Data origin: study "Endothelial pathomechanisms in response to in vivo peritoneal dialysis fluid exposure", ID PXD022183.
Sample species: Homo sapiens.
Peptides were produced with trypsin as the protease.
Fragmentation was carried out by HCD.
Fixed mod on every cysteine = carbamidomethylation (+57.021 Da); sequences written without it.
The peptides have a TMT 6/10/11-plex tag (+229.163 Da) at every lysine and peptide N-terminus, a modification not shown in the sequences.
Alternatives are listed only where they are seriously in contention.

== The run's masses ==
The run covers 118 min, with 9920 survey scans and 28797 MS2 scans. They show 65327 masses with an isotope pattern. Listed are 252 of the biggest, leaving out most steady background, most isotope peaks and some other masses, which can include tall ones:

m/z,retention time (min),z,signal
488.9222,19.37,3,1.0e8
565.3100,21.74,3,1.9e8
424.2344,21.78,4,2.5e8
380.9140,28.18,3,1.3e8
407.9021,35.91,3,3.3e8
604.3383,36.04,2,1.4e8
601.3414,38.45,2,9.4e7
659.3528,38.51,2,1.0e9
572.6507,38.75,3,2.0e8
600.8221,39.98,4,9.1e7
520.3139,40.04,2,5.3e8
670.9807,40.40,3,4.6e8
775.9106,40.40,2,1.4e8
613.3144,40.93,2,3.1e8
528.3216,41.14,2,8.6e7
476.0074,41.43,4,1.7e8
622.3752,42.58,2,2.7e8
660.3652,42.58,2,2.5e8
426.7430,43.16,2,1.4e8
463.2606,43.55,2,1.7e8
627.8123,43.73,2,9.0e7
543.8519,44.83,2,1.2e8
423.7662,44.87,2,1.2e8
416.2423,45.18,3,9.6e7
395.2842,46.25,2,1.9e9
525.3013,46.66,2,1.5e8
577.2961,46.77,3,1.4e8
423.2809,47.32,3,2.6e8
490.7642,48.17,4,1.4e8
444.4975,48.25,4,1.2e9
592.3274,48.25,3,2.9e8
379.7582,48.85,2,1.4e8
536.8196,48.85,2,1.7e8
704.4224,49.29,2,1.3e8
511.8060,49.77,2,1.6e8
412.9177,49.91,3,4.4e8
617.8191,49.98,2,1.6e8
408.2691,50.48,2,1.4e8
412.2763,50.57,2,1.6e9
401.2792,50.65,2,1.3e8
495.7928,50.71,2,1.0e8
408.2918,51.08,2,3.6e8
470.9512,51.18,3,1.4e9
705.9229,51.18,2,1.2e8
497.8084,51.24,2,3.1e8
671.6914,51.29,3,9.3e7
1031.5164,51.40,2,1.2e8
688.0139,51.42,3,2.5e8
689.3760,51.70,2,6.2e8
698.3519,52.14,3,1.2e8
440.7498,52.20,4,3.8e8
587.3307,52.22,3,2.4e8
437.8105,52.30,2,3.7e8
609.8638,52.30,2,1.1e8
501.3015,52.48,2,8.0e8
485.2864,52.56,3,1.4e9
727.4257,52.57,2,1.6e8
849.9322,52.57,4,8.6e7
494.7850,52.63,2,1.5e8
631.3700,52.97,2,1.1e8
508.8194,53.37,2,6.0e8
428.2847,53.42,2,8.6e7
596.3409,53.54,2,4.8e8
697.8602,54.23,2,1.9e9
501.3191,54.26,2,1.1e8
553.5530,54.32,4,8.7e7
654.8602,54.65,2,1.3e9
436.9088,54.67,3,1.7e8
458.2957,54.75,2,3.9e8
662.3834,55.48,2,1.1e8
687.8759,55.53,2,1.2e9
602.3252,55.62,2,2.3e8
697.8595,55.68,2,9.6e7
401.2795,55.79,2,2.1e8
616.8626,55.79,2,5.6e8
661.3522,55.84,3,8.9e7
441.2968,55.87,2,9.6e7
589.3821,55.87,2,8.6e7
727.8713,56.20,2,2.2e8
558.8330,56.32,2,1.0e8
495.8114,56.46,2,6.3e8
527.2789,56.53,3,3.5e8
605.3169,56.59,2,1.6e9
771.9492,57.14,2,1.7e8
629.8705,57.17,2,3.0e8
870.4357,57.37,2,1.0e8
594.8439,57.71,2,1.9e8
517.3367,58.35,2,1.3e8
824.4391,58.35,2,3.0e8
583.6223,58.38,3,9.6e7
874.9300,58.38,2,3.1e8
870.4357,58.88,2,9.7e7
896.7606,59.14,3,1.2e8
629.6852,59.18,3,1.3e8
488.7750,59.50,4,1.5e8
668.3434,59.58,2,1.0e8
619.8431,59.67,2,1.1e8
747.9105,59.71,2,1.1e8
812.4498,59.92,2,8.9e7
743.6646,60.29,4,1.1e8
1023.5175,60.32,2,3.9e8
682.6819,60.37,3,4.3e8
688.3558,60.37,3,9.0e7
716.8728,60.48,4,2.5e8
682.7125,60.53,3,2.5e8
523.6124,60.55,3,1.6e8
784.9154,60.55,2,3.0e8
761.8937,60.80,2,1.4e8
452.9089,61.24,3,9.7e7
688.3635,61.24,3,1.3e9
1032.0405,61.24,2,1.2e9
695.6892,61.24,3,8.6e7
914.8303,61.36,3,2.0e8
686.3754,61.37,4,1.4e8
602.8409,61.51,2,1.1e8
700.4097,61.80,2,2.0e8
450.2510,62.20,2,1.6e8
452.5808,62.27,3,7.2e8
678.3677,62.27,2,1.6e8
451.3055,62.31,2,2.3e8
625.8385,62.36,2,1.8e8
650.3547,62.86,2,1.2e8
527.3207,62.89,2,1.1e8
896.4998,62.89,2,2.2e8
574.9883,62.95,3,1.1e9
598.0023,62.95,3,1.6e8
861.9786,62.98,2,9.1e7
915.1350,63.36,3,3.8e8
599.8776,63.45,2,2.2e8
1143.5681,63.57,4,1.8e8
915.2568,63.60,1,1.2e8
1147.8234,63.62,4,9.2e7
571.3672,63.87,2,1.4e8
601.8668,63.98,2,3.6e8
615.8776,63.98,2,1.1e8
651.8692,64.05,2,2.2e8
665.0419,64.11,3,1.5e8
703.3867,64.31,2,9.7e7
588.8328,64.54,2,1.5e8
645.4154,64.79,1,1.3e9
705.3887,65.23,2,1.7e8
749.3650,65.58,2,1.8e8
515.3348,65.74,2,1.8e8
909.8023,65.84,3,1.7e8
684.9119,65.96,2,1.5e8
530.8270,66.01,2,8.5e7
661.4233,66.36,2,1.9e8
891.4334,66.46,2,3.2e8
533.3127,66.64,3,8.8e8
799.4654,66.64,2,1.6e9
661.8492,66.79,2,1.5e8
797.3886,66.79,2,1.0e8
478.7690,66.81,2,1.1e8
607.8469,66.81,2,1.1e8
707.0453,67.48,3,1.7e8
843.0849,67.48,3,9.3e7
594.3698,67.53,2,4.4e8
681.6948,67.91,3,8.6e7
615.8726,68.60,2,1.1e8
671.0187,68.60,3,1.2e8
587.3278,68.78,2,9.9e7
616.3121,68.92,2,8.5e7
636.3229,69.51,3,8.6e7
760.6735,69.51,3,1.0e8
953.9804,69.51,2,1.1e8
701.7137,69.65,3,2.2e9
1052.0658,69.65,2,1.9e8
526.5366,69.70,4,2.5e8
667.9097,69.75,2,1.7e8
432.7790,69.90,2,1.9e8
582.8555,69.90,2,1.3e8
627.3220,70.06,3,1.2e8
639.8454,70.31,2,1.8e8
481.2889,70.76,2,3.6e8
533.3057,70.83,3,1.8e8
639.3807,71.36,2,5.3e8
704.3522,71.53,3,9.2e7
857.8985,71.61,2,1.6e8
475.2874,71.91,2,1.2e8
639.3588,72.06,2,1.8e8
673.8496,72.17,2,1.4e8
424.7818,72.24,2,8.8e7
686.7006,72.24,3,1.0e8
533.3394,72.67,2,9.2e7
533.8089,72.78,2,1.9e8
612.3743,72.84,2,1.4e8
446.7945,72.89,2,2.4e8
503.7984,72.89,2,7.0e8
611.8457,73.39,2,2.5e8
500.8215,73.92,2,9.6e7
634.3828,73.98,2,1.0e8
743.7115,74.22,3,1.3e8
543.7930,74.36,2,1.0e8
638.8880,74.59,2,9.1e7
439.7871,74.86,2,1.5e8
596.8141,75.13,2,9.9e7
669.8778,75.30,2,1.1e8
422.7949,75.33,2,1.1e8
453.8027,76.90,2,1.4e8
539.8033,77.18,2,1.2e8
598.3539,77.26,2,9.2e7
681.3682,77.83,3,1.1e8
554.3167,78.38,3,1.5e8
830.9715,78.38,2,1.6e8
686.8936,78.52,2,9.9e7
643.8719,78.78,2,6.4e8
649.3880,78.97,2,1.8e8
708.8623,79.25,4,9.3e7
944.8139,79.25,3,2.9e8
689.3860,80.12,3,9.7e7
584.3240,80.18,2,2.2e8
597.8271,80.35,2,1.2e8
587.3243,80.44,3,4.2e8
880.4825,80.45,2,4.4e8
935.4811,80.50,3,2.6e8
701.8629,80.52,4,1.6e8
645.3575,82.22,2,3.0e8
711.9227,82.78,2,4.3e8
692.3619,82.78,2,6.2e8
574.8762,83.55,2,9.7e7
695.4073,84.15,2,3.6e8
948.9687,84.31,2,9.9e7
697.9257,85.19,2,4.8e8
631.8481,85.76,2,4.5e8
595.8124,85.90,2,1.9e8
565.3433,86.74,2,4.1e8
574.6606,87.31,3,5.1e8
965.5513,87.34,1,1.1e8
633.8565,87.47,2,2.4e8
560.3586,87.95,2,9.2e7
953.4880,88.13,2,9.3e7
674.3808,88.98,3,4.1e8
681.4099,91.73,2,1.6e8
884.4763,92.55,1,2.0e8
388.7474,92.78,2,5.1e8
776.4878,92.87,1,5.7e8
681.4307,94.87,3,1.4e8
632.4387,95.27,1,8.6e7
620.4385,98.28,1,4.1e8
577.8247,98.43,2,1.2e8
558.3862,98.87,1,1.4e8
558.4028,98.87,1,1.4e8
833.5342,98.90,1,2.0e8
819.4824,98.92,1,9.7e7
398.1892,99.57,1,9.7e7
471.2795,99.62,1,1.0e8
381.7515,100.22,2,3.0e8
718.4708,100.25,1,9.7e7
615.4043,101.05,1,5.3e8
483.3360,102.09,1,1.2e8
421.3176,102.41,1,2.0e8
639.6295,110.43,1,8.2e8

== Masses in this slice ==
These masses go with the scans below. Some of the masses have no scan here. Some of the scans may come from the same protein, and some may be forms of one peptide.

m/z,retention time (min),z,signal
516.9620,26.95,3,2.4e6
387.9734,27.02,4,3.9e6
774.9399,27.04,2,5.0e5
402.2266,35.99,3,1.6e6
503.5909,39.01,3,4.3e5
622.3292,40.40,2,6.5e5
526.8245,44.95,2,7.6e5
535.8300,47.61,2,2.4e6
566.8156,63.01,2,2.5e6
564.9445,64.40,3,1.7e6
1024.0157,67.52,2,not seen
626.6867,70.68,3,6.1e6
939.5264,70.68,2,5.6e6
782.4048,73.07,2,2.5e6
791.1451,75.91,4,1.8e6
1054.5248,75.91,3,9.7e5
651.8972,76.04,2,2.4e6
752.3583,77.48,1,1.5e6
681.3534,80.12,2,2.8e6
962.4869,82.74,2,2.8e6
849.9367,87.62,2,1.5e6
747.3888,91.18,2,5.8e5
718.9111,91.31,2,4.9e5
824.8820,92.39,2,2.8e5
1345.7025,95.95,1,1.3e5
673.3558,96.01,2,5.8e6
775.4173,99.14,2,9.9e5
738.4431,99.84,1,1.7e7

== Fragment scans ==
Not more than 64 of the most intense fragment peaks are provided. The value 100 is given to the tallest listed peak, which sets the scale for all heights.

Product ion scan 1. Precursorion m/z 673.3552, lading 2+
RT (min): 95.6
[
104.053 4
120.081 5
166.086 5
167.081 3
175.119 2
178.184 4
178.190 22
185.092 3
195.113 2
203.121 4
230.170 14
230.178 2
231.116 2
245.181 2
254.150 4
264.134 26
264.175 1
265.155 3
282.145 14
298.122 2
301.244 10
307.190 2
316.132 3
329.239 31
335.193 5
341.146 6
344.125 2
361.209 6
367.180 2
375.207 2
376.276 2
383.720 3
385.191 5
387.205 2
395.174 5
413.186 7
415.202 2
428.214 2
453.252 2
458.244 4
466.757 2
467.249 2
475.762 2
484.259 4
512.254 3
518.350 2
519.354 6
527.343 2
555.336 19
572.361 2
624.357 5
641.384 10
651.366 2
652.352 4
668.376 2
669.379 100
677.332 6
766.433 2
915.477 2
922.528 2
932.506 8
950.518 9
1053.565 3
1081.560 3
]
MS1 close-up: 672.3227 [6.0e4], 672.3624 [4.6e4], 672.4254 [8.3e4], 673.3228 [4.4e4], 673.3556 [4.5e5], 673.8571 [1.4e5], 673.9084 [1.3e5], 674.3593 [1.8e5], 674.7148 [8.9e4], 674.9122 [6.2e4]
Sequence: VPENPPSMVF
Estimated probability: 0.99
Peak identities:
imm(M) 104.053
imm(F) 120.081
y1 166.086
internal PS-H2O 167.081
internal PS 185.092
internal PP 195.113
internal MV-CO 203.121
tag ion 230.170
internal MV 231.116
internal PPS-H2O 264.134
y2 265.155
internal PPS 282.145
internal PSM-H2O 298.122
a1 301.244
internal PSM 316.132
b1 329.239
internal PEN 341.146
internal PPSM 413.186
internal PSMV 415.202
internal PPSMV 512.254
a3 527.343
b3 555.336
a4 641.384
b4-H2O 651.366
b4-NH3 652.352
b4 669.379
y6 677.332
b5 766.433
a7 922.528
b7-H2O 932.506
b7 950.518
a8 1053.565
b8 1081.560

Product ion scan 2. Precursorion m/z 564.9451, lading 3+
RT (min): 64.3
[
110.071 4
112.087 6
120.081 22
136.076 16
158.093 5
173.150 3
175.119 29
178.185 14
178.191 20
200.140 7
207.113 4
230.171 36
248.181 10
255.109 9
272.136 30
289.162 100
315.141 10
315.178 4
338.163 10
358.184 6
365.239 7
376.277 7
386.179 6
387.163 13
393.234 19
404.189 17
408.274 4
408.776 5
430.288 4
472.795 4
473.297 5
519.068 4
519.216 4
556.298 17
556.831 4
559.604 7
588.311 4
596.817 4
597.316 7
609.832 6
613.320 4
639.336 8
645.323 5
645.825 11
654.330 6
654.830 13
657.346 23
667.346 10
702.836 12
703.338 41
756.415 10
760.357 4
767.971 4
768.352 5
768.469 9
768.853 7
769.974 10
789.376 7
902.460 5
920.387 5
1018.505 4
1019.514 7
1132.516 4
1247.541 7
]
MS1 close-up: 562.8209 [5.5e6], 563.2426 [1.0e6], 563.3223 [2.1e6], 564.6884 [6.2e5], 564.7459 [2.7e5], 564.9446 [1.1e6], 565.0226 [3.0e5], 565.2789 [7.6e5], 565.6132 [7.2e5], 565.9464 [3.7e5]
Sequence: YYTVFDRDN(+0.98)NR
Estimated probability: 0.99
Peak identities:
imm(R-NH3) 112.087
imm(F) 120.081
imm(Y) 136.076
y1-NH3 158.093
y1 175.119
tag ion 230.171
y2-NH3 272.136
y2 289.162
y5++ 338.163
a1 365.239
y3-H2O 386.179
y3-NH3 387.163
b1 393.234
y3 404.189
y4 519.216
b2 556.298
b3-H2O 639.336
b8++ 645.323
b3 657.346
b9++ 702.836
b4 756.415
y7-NH3 920.387
b6 1018.505

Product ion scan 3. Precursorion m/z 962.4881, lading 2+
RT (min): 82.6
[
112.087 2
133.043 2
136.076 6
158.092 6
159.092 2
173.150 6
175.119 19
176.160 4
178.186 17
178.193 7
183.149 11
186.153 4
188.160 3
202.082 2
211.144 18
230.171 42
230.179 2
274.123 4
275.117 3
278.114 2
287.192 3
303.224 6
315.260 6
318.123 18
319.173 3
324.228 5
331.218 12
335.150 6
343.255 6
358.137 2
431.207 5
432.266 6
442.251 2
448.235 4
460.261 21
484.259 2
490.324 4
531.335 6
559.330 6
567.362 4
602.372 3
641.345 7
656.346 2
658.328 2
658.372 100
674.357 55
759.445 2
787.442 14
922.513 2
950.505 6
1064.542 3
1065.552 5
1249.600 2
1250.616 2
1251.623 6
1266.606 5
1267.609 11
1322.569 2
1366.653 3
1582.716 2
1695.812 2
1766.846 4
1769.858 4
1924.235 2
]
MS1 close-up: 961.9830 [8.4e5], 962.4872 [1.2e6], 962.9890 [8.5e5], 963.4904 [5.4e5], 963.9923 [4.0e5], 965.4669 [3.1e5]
Sequence: TEVDIYNSDPLICR
Estimated probability: 0.99
Peak identities:
imm(R-NH3) 112.087
imm(C(cam)) 133.043
imm(Y) 136.076
y1-NH3 158.092
y1 175.119
internal PL-CO 183.149
internal NS 202.082
internal PL 211.144
tag ion 230.171
internal IC 274.123
internal YN 278.114
a1 303.224
y2-NH3 318.123
internal PLI 324.228
b1 331.218
y2 335.150
y3-NH3 431.207
a2 432.266
b2-H2O 442.251
y3 448.235
b2 460.261
internal PLIC 484.259
a3 531.335
b3 559.330
y5-NH3 641.345
b4-H2O 656.346
y5 658.372
b4 674.357
a5 759.445
b5 787.442
a6 922.513
b6 950.505
b7 1064.542
y10 1250.616
b9 1266.606

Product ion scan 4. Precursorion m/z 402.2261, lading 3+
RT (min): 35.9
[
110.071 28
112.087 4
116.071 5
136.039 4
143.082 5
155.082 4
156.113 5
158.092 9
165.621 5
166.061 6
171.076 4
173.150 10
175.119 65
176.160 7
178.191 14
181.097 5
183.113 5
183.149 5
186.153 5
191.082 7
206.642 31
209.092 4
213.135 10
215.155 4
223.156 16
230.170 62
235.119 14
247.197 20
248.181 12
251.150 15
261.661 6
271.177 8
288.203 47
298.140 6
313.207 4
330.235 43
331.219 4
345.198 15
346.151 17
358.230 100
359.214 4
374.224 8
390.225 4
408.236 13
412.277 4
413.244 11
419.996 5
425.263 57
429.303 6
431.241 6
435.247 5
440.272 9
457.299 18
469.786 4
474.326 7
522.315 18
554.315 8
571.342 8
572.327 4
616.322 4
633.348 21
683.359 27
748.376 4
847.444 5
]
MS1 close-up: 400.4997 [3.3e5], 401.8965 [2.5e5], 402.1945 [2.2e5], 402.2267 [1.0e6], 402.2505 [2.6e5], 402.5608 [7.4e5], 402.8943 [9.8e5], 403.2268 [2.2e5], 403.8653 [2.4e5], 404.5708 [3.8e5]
Sequence: SQTSFHLR
Estimated probability: 0.45
Not ruled out: QSTSFHLR (0.05)
Peak identities for the leading candidate:
imm(H) 110.071
imm(R-NH3) 112.087
y1-NH3 158.092
y1 175.119
y3++ 213.135
tag ion 230.170
y2-NH3 271.177
y2 288.203
y3-NH3 408.236
y3 425.263
y4 572.327

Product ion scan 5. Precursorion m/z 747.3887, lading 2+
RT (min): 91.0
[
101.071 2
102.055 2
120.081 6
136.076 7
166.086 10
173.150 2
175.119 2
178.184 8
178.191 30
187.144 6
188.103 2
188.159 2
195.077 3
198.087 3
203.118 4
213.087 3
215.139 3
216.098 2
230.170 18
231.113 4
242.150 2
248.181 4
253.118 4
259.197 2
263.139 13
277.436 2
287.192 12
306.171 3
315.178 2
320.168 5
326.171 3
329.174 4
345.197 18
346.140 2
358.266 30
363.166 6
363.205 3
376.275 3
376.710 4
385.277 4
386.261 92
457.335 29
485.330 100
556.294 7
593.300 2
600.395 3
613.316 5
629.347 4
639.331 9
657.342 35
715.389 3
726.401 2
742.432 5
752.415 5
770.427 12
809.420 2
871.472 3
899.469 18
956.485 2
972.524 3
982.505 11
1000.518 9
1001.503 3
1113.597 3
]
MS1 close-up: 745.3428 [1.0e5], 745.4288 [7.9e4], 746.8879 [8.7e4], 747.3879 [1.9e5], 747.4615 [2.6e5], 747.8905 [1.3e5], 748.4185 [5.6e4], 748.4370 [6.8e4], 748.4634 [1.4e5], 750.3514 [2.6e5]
Sequence: DPNTIETLQSF
Estimated probability: 0.99
Peak identities:
imm(Q) 101.071
imm(E) 102.055
imm(F) 120.081
y1 166.086
tag ion 230.170
y2 253.118
b1 345.197
y3-H2O 363.166
b3 556.294
a4 629.347
b4-H2O 639.331
b4 657.342
a5 742.432
b5-H2O 752.415
b5 770.427
a6 871.472
b6 899.469
a7 972.524
b7-H2O 982.505
b7 1000.518
b8 1113.597

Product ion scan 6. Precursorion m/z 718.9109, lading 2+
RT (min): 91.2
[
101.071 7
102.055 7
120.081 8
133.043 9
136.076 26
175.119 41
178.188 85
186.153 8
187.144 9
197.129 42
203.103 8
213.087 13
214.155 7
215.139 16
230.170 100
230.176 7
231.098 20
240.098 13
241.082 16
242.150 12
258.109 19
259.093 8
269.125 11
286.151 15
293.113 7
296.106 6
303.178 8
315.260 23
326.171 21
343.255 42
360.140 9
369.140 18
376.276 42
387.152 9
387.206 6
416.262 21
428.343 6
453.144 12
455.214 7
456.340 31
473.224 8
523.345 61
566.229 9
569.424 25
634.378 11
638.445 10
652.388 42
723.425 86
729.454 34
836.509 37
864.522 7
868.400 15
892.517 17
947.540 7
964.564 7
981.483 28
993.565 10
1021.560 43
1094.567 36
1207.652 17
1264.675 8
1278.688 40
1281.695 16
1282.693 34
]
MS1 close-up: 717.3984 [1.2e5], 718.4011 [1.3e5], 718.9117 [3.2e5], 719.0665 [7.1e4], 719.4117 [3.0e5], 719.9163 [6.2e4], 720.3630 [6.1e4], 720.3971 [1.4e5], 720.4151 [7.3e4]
Sequence: LILCYEIQR
Estimated probability: 0.99
Peak identities:
imm(Q) 101.071
imm(E) 102.055
imm(C(cam)) 133.043
imm(Y) 136.076
y1 175.119
tag ion 230.170
y2-NH3 286.151
y2 303.178
a1 315.260
b1 343.255
internal ILC 387.206
y3 416.262
a2 428.343
internal CYE 453.144
b2 456.340
internal LCYE 566.229
b3 569.424
b4 729.454
a5 864.522
y6 868.400
b5 892.517
y7 981.483
a6 993.565
b6 1021.560
y8 1094.567

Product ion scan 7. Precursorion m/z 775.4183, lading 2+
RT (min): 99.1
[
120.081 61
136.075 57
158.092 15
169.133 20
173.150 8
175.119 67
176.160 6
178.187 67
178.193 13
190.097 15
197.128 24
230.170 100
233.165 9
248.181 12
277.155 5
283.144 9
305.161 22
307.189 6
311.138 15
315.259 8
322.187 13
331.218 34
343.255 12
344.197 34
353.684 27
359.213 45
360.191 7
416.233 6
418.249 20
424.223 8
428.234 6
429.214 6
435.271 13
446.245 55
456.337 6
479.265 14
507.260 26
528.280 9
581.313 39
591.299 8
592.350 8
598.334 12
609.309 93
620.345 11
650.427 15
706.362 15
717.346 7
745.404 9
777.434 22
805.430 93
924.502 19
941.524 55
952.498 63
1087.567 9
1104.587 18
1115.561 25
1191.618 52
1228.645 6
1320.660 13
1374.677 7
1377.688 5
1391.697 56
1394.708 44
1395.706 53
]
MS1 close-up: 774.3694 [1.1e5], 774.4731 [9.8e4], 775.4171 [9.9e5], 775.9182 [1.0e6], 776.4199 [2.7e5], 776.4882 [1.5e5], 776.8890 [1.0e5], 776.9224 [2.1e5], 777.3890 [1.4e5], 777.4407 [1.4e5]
Sequence: ESYPVFYLFR
Estimated probability: 0.99
Peak identities:
imm(F) 120.081
imm(Y) 136.075
y1-NH3 158.092
internal PV-CO 169.133
y1 175.119
internal PV 197.128
tag ion 230.170
internal YL 277.155
internal FY-CO 283.144
y2-NH3 305.161
internal FY 311.138
y2 322.187
a1 331.218
internal PVF 344.197
b1 359.213
internal YPV 360.191
a2 418.249
internal FYL 424.223
b2-H2O 428.234
y3 435.271
b2 446.245
internal YPVF 507.260
a3 581.313
b3-H2O 591.299
y4 598.334
b3 609.309
internal PVFYL 620.345
b4 706.362
y5 745.404
a5 777.434
b5 805.430
y7-NH3 924.502
y7 941.524
b6 952.498
y8-NH3 1087.567
y8 1104.587
b7 1115.561
y9 1191.618
b8 1228.645

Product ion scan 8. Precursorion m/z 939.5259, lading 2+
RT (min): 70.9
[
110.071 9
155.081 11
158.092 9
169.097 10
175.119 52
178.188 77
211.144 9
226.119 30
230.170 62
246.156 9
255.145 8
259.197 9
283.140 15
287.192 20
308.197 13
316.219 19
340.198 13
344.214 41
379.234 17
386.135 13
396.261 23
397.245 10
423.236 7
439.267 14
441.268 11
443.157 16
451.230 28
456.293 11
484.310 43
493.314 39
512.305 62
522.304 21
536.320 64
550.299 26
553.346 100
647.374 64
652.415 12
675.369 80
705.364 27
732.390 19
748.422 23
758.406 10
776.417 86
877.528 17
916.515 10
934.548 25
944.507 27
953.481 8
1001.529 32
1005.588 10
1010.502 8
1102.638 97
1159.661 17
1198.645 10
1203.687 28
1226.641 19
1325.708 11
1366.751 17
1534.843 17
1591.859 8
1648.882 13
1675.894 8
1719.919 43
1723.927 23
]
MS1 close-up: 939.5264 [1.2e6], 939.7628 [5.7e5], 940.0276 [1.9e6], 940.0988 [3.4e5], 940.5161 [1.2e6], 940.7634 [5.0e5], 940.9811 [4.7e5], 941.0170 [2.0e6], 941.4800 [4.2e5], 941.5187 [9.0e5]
Sequence: GGPAYTPAGPQVPPLAR
Estimated probability: 0.99
Peak identities:
internal GP 155.081
y1-NH3 158.092
internal PA 169.097
y1 175.119
internal PL 211.144
internal PQ 226.119
tag ion 230.170
y2 246.156
a1 259.197
internal GPQ 283.140
b1 287.192
internal PPL 308.197
a2 316.219
b2 344.214
internal PPLA 379.234
y8++ 439.267
b3 441.268
internal PAGPQ 451.230
y4 456.293
a4 484.310
b4 512.305
y5-NH3 536.320
internal PAGPQV 550.299
y5 553.346
a5 647.374
y6 652.415
b5 675.369
a6 748.422
b6-H2O 758.406
b6 776.417
y8 877.528
a8 916.515
y9 934.548
b8 944.507
b9 1001.529
y10 1005.588
y11 1102.638
a11 1198.645
y12 1203.687
b11 1226.641
b12 1325.708
y13 1366.751
y15 1534.843
y16 1591.859

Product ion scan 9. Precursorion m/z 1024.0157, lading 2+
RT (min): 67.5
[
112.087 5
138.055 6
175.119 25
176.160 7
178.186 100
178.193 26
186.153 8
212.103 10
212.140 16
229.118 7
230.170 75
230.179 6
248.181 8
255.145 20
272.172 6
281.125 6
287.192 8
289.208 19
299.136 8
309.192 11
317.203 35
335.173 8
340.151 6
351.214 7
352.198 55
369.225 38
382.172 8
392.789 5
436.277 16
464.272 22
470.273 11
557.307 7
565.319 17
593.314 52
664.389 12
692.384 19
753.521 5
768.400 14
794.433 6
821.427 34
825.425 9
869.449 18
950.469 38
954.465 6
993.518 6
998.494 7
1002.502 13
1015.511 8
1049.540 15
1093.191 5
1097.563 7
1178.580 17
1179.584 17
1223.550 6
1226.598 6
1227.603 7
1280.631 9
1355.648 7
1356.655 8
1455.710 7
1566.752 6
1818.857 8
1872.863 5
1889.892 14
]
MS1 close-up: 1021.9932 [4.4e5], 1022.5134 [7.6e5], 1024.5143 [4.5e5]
Sequence: SFEVEEVETPNSTPPR
Estimated probability: 0.99
Peak identities:
imm(R-NH3) 112.087
y1 175.119
internal PN 212.103
internal EV 229.118
tag ion 230.170
y2-NH3 255.145
y2 272.172
internal PNS-H2O 281.125
a1 289.208
internal PNS 299.136
b1 317.203
y3-H2O 351.214
y3-NH3 352.198
y3 369.225
a2 436.277
b2 464.272
y4 470.273
y5 557.307
a3 565.319
b3 593.314
a4 664.389
b4 692.384
y7 768.400
b5 821.427
y8 869.449
b6 950.469
y9 998.494
b7 1049.540
y10 1097.563
b8 1178.580
b8 isotope 1179.584
y11 1226.598
y11 isotope 1227.603
y12 1355.648
y12 isotope 1356.655

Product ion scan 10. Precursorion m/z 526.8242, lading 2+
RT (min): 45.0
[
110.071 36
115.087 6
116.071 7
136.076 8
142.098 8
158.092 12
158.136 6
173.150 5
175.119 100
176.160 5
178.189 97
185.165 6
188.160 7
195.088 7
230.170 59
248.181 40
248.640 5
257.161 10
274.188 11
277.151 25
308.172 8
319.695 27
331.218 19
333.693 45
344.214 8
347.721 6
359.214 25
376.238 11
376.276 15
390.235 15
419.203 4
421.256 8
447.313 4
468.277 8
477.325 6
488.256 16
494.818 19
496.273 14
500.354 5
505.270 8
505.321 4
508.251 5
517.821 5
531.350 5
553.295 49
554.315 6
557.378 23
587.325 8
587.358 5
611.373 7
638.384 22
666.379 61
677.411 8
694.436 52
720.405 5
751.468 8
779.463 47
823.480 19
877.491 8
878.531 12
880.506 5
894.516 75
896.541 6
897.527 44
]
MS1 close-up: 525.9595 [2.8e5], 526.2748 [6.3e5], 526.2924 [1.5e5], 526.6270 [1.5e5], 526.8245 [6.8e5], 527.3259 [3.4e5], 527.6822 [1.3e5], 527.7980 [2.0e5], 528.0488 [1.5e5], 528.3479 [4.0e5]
Sequence: EHGLLVR
Estimated probability: 0.95
Peak identities:
imm(H) 110.071
y1-NH3 158.092
y1 175.119
internal HG 195.088
tag ion 230.170
y2-NH3 257.161
y2 274.188
internal HGL 308.172
a1 331.218
b4++ 333.693
y6++ 347.721
b1 359.214
b5++ 390.235
internal HGLL 421.256
a2 468.277
b2 496.273
y4 500.354
prec-H2O++ 517.821
b3 553.295
y5 557.378
a4 638.384
b4 666.379
y6-NH3 677.411
y6 694.436
a5 751.468
b5 779.463
b6 878.531

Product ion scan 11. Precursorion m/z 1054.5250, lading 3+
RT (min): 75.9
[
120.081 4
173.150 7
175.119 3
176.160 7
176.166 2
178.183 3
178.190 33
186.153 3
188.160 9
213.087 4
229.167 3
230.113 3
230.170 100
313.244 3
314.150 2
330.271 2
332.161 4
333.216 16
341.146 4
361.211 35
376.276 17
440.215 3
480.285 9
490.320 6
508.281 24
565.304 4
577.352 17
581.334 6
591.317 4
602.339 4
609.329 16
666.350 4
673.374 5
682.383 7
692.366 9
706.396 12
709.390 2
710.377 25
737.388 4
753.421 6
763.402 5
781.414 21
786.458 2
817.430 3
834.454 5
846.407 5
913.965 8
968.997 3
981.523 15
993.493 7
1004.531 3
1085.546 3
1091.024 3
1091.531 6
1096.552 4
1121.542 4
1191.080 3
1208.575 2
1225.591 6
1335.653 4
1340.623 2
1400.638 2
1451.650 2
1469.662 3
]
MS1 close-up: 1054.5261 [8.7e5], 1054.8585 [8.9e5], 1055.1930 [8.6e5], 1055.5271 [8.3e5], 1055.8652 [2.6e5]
Sequence: MFTTAPDQVDKEDEDFQESNK
Estimated probability: 0.99
Peak identities:
imm(F) 120.081
internal PD 213.087
tag ion 230.170
a1 333.216
internal PDQ 341.146
b1 361.211
y1 376.276
internal PDQV 440.215
a2 480.285
y2 490.320
b2 508.281
y3 577.352
a3 581.334
b3-H2O 591.317
internal DKE 602.339
b3 609.329
a4 682.383
b4-H2O 692.366
y4 706.396
b4 710.377
a5 753.421
b5-H2O 763.402
b5 781.414
y5-NH3 817.430
y5 834.454
y11++ 913.965
b13++ 968.997
y6 981.523
b7 993.493
b15++ 1091.024
b15++ isotope 1091.531
y7 1096.552
y16++ 1191.080
y8-NH3 1208.575
y8 1225.591
b10 1335.653
y9 1340.623
y10-H2O 1451.650
y10 1469.662

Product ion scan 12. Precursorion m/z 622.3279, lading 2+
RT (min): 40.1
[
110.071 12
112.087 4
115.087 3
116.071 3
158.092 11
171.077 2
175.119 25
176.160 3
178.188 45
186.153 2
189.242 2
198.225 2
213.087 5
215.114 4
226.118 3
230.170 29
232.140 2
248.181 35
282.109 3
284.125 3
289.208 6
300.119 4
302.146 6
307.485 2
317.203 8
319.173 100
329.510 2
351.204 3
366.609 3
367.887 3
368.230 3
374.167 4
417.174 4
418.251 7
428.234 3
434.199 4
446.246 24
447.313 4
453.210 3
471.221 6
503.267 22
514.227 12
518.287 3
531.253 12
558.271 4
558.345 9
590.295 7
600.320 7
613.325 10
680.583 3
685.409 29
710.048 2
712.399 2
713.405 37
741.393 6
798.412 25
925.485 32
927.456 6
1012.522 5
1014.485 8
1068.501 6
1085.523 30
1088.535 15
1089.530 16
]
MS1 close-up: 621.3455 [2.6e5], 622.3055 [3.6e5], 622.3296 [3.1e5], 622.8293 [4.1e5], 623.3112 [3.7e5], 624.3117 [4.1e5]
Sequence: SEGPLPDSGR
Estimated probability: 0.99
Peak identities:
imm(R-NH3) 112.087
y1-NH3 158.092
y1 175.119
internal PD 213.087
y2-NH3 215.114
tag ion 230.170
y2 232.140
internal PDS-H2O 282.109
internal EGP 284.125
a1 289.208
internal PDS 300.119
y3-NH3 302.146
b1 317.203
y3 319.173
y4-NH3 417.174
a2 418.251
b2-H2O 428.234
y4 434.199
b2 446.246
b3 503.267
y5-NH3 514.227
y5 531.253
b4 600.320
prec-H2O++ 613.325
a5 685.409
b5 713.405
y7 741.393
y8 798.412
b7 925.485
y9 927.456
b8 1012.522

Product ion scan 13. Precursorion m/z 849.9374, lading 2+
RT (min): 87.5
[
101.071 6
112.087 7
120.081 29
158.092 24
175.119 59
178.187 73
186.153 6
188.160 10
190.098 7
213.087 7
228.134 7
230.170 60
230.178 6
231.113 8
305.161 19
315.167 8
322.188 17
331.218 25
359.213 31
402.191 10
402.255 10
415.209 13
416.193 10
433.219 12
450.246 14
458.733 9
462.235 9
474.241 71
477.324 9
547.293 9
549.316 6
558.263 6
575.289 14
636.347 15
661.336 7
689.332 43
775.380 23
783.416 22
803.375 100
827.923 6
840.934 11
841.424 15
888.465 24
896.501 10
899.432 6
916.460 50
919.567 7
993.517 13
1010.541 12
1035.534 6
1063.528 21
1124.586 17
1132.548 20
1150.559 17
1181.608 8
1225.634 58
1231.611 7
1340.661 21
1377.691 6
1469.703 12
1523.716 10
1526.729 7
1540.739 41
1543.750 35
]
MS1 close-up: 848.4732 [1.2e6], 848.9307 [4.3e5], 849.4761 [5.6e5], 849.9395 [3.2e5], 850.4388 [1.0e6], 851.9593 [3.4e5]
Sequence: EDTNNLFSVQFR
Estimated probability: 0.99
Peak identities:
imm(Q) 101.071
imm(R-NH3) 112.087
imm(F) 120.081
y1-NH3 158.092
y1 175.119
internal NL 228.134
tag ion 230.170
y2-NH3 305.161
internal SVQ 315.167
y2 322.188
a1 331.218
b1 359.213
y3-NH3 433.219
y3 450.246
internal NLFS 462.235
b2 474.241
a3 547.293
y4 549.316
b3 575.289
y5 636.347
a4 661.336
b4 689.332
a5 775.380
y6 783.416
b5 803.375
prec-H2O++ 840.934
prec-NH3++ 841.424
a6 888.465
y7 896.501
b6-NH3 899.432
b6 916.460
y8-NH3 993.517
y8 1010.541
a7 1035.534
b7 1063.528
y9 1124.586
b8-H2O 1132.548
b8 1150.559
y10 1225.634
b9-H2O 1231.611
y11 1340.661
b10 1377.691

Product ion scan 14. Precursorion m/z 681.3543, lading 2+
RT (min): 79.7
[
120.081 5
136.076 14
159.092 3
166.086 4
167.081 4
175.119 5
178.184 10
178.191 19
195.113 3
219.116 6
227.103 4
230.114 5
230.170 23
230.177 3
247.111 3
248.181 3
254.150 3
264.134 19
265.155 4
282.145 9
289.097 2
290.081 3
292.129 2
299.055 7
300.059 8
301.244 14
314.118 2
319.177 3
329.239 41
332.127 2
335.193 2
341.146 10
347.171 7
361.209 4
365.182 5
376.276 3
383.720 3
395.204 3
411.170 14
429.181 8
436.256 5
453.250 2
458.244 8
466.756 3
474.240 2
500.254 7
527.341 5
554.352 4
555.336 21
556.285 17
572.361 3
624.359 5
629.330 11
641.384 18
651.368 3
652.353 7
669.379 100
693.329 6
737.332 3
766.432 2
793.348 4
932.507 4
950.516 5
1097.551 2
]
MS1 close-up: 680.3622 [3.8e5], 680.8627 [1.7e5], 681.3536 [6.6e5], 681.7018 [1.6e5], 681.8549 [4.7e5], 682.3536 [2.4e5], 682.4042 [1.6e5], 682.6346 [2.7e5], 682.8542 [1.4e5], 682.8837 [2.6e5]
Compared with scan 1, this peptide measures about 16.00 Da heavier. The peaks in common include scan 1's b1, b3, b4, b5, b7, y1 and y2. Shifted by that mass: that scan's b8 to 1097.551, y6 to 693.329.
Sequence: VPENPPSM(+15.99)VF
Estimated probability: 0.99
Peak identities:
imm(F) 120.081
y1 166.086
internal PP 195.113
internal M(+15.99)V-CO 219.116
internal PE 227.103
tag ion 230.170
internal M(+15.99)V 247.111
internal PPS-H2O 264.134
y2 265.155
internal PPS 282.145
a1 301.244
internal PSM(+15.99)-H2O 314.118
b1 329.239
internal PSM(+15.99) 332.127
internal PEN 341.146
internal PPSM(+15.99) 429.181
a3 527.341
b3 555.336
y6-CH4SO 629.330
a4 641.384
b4-H2O 651.368
b4-NH3 652.353
b4 669.379
y6 693.329
b5 766.432
b7-H2O 932.507
b7 950.516
b8 1097.551

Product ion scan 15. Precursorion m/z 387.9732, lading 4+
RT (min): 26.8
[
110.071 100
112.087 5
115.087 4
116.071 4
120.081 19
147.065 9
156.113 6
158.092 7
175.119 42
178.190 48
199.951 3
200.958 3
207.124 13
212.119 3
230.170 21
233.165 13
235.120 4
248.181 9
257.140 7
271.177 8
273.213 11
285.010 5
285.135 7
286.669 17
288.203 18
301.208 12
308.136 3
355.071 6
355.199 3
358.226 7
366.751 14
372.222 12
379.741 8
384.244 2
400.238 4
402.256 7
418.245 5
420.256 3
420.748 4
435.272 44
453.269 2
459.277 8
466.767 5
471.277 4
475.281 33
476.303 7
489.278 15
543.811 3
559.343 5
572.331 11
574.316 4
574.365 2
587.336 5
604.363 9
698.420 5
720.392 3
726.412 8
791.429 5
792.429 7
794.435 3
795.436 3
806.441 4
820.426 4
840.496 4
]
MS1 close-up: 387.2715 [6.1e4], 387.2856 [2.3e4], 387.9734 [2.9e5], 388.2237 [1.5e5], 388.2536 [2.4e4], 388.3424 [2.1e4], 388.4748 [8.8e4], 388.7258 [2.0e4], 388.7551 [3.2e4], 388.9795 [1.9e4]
Sequence: ATGQRPHHFLR
Estimated probability: 0.99
Peak identities:
imm(H) 110.071
imm(R-NH3) 112.087
imm(F) 120.081
y1-NH3 158.092
y1 175.119
internal PH-CO 207.124
tag ion 230.170
internal PH 235.120
internal HF-CO 257.140
y2-NH3 271.177
a1 273.213
internal HF 285.135
y4++ 286.669
y2 288.203
b1 301.208
y5++ 355.199
b5++ 372.222
b2-H2O 384.244
b2 402.256
y3-NH3 418.245
b6++ 420.748
y3 435.272
b3 459.277
b7++ 489.278
a4 559.343
y4 572.331
y9++ 574.316
b4 587.336
b5-NH3 726.412
y6 806.441
b6 840.496

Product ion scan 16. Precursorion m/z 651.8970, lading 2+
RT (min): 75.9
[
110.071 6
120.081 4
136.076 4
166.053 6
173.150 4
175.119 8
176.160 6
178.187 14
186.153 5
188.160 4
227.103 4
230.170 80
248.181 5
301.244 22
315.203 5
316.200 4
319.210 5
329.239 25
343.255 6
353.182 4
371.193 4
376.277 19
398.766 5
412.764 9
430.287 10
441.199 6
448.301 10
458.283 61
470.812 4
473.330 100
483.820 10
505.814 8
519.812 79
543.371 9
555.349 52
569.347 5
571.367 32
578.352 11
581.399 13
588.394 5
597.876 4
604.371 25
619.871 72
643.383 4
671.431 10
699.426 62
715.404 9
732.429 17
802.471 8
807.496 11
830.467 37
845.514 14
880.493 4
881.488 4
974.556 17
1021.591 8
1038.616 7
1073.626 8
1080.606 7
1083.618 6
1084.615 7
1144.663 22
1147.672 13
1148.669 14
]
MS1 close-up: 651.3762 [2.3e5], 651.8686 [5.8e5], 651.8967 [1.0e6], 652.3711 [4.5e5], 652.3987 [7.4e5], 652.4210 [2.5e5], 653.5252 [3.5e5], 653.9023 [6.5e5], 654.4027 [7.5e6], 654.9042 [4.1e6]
Sequence: VEIQMPK
Estimated probability: 0.99
Peak identities:
tag ion 230.170
a1 301.244
b1 329.239
internal EIQ-H2O 353.182
internal EIQ 371.193
y1 376.277
a2 430.287
b2 458.283
y2 473.330
a3 543.371
b3 571.367
y3 604.371
prec-NH3++ 643.383
a4 671.431
b4 699.426
y4-NH3 715.404
y4 732.429
a5 802.471
b5 830.467
y5 845.514
y6 974.556

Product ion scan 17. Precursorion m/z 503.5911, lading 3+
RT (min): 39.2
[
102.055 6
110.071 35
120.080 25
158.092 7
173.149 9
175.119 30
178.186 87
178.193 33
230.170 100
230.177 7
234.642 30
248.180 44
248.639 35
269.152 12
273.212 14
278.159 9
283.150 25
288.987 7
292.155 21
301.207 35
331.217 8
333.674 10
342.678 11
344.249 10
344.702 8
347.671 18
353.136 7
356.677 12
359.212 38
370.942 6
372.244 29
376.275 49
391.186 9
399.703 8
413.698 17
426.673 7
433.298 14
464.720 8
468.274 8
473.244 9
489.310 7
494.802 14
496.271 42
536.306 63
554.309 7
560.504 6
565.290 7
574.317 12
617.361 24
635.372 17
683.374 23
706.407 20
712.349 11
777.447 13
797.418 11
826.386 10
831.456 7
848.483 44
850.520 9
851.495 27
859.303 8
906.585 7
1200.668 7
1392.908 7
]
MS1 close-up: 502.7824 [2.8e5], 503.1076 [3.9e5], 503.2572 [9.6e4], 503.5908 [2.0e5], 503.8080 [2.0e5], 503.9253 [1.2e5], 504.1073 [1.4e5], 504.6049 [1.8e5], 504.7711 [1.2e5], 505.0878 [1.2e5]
Sequence: EHSENFCK
Estimated probability: 0.99
Peak identities:
imm(E) 102.055
imm(H) 110.071
imm(F) 120.080
tag ion 230.170
b2++ 248.639
b3-H2O++ 283.150
b3++ 292.155
a1 331.217
y3-NH3++ 333.674
b4-H2O++ 347.671
b4++ 356.677
b1 359.212
y1 376.275
b5++ 413.698
a2 468.274
b2 496.271
y2 536.306
b3-H2O 565.290
y3 683.374
b4 712.349
y4 797.418
b5 826.386

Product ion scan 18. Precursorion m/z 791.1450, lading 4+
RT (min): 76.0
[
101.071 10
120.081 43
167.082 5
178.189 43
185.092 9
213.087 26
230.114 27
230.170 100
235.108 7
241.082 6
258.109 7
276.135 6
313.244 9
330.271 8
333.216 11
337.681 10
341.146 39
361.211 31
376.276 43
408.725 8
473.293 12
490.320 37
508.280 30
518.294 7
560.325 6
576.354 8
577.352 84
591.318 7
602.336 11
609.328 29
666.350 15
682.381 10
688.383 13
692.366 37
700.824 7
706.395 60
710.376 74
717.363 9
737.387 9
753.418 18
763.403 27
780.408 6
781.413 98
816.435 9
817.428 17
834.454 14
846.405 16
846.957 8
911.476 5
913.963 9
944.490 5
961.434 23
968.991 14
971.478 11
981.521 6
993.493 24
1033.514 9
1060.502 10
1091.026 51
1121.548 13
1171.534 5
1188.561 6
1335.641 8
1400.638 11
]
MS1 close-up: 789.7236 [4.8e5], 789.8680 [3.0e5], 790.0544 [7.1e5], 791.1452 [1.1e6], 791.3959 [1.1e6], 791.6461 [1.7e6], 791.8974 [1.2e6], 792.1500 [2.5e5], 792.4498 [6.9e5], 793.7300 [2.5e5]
The same neutral mass as scan 11, in a different charge state and at about the same time. Recurring here: that scan's b15++, y1, y2, y3, y4, y5, y6 and y11++.
Sequence: MFTTAPDQVDKEDEDFQESNK
Estimated probability: 0.99
Peak identities:
imm(Q) 101.071
imm(F) 120.081
internal PD-CO 185.092
internal PD 213.087
internal QE-CO 230.114
tag ion 230.170
internal QE 258.109
internal FQ 276.135
a1 333.216
internal PDQ 341.146
b1 361.211
y1 376.276
y5-H2O++ 408.725
y2-NH3 473.293
y2 490.320
b2 508.280
y3-NH3 560.325
y3 577.352
b3-H2O 591.318
internal DKE 602.336
b3 609.328
a4 682.381
y4-H2O 688.383
b4-H2O 692.366
y4 706.395
b4 710.376
internal DKED 717.363
a5 753.418
b5-H2O 763.403
b5 781.413
y5-H2O 816.435
y5-NH3 817.428
y5 834.454
b11++ 846.957
b12++ 911.476
y11++ 913.963
b13++ 968.991
y12++ 971.478
y6 981.521
b7 993.493
b14++ 1033.514
b15++ 1091.026
b8 1121.548
b10 1335.641

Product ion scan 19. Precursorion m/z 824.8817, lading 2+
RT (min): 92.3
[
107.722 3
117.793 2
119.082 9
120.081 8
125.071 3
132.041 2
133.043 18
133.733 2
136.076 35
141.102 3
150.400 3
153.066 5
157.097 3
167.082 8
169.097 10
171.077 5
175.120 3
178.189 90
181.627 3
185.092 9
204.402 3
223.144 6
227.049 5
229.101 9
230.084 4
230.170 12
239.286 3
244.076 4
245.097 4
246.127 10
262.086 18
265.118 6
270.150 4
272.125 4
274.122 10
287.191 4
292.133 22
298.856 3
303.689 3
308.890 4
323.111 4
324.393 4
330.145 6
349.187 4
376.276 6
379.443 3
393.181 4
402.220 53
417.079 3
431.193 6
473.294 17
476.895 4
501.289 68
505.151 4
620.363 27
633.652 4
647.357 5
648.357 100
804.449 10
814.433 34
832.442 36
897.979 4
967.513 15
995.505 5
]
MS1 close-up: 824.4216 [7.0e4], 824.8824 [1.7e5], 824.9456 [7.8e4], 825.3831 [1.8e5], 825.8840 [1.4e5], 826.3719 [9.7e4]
Sequence: GDVFPSYTCTCL
Estimated probability: 0.99
Peak identities:
imm(F) 120.081
imm(C(cam)) 133.043
imm(Y) 136.076
internal PS-CO 157.097
internal PS-H2O 167.082
internal PS 185.092
tag ion 230.170
internal TC-H2O 244.076
internal TC 262.086
internal YT 265.118
y2-H2O 274.122
b1 287.191
y2 292.133
y3 393.181
b2 402.220
a3 473.294
b3 501.289
a4 620.363
b4 648.357
a6 804.449
b6-H2O 814.433
b6 832.442
a7 967.513
b7 995.505

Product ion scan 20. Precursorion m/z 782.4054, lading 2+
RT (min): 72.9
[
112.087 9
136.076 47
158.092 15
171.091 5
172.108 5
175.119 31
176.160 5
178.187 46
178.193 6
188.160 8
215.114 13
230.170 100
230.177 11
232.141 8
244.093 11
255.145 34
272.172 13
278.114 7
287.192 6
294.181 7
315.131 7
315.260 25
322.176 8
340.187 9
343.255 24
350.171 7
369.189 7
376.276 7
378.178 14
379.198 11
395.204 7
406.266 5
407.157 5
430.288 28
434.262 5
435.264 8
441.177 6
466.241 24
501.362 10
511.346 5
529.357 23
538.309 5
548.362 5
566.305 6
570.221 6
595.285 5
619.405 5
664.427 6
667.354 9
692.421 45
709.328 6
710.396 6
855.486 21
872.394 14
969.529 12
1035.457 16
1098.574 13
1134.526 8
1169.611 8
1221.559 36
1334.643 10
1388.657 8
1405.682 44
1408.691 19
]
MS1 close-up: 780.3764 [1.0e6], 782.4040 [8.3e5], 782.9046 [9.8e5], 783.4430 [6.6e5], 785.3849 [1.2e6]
Sequence: ISVYYNEAYGR
Estimated probability: 0.99
Peak identities:
imm(R-NH3) 112.087
imm(Y) 136.076
y1-NH3 158.092
y1 175.119
y2-NH3 215.114
tag ion 230.170
y2 232.141
internal NE 244.093
internal YN 278.114
internal NEA 315.131
a1 315.260
b1 343.255
internal SVY 350.171
y3-NH3 378.178
y3 395.204
internal YNE 407.157
b2 430.288
internal YYN 441.177
y4 466.241
a3 501.362
b3-H2O 511.346
b3 529.357
internal YYNE 570.221
y5 595.285
a4 664.427
b4 692.421
y6 709.328
b5 855.486
y7 872.394
b6 969.529
y8 1035.457
b7 1098.574
y9 1134.526
b8 1169.611
y10 1221.559

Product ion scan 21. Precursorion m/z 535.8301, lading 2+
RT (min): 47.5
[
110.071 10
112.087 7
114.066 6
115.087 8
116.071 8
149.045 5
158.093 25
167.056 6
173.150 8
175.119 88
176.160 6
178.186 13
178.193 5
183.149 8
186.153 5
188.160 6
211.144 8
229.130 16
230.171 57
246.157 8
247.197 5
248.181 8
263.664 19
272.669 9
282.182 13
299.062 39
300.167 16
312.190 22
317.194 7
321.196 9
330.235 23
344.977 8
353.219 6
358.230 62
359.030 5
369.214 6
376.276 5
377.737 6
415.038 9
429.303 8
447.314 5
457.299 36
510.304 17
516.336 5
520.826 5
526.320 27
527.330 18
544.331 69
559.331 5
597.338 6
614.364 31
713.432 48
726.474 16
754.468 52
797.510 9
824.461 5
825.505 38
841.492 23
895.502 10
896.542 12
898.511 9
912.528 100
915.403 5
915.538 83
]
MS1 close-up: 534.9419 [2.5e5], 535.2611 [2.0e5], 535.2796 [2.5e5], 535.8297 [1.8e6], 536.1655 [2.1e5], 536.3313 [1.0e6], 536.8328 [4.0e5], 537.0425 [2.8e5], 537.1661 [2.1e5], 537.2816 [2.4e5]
Sequence: QVSPLAAR
Estimated probability: 0.99
Peak identities:
imm(R-NH3) 112.087
y1-NH3 158.093
y1 175.119
internal PL-CO 183.149
internal PL 211.144
y2-NH3 229.130
tag ion 230.171
y2 246.157
internal PLA 282.182
y3-NH3 300.167
y3 317.194
a1 330.235
internal PLAA 353.219
b1 358.230
internal SPLA 369.214
a2 429.303
b2 457.299
y5-NH3 510.304
a3 516.336
b3-H2O 526.320
y5 527.330
b3 544.331
y6-NH3 597.338
y6 614.364
y7 713.432
a5 726.474
b5 754.468
a6 797.510
b6 825.505
b7 896.542

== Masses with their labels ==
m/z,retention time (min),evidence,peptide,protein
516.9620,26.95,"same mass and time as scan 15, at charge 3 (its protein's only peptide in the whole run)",ATGQRPHHFLR,WARS1 (rests on one peptide)
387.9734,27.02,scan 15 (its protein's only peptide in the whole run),ATGQRPHHFLR,WARS1 (rests on one peptide)
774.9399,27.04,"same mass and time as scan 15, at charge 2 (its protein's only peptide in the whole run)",ATGQRPHHFLR,WARS1 (rests on one peptide)
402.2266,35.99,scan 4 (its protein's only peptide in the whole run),SQTSFHLR (only a guess),"TRAV8-6, if the peptide is right (rests on one peptide)"
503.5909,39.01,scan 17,EHSENFCK,CDC42BPB
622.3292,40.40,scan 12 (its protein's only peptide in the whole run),SEGPLPDSGR,ACE (rests on one peptide)
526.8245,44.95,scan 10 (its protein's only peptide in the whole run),EHGLLVR,HBS1L (rests on one peptide)
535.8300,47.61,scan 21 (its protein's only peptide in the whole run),QVSPLAAR,TSPO (rests on one peptide)
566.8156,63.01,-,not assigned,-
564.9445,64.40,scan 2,YYTVFDRDN(+0.98)NR,CTSD
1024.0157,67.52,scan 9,SFEVEEVETPNSTPPR,SEPTIN9
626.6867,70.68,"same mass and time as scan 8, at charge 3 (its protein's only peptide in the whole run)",GGPAYTPAGPQVPPLAR,LDB3 (rests on one peptide)
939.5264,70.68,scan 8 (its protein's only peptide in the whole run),GGPAYTPAGPQVPPLAR,LDB3 (rests on one peptide)
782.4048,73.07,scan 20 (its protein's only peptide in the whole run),ISVYYNEAYGR,TUBB1 (rests on one peptide)
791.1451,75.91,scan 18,MFTTAPDQVDKEDEDFQESNK,CP
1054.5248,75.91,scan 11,MFTTAPDQVDKEDEDFQESNK,CP
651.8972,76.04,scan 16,VEIQMPK,SEPTIN9
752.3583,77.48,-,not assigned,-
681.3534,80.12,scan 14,VPENPPSM(+15.99)VF,TAGLN
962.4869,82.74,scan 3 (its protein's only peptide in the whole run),TEVDIYNSDPLICR,MGLL (rests on one peptide)
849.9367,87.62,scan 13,EDTNNLFSVQFR,PITRM1
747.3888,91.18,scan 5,DPNTIETLQSF,PITRM1
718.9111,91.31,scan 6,LILCYEIQR,CDC42BPB
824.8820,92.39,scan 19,GDVFPSYTCTCL,MFGE8
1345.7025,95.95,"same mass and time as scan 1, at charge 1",VPENPPSMVF,TAGLN
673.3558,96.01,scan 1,VPENPPSMVF,TAGLN
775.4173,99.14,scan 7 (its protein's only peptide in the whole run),ESYPVFYLFR,ERP29 (rests on one peptide)
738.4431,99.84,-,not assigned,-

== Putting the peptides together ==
- Scans 5 and 13: 2 peptides of Presequence protease, mitochondrial (PITRM1, Q5JRX3). These scans cover residues 82-93 and 925-935 of its 1037 residues.
- Scans 6 and 17: 2 peptides of Serine/threonine-protein kinase MRCK beta (CDC42BPB, Q9Y5S2). These scans cover residues 648-655 and 1351-1359 of its 1711 residues.
- Scans 9 and 16: 2 peptides of Septin-9 (SEPTIN9, Q9UHD8). These scans cover residues 30-45 and 188-194 of its 586 residues.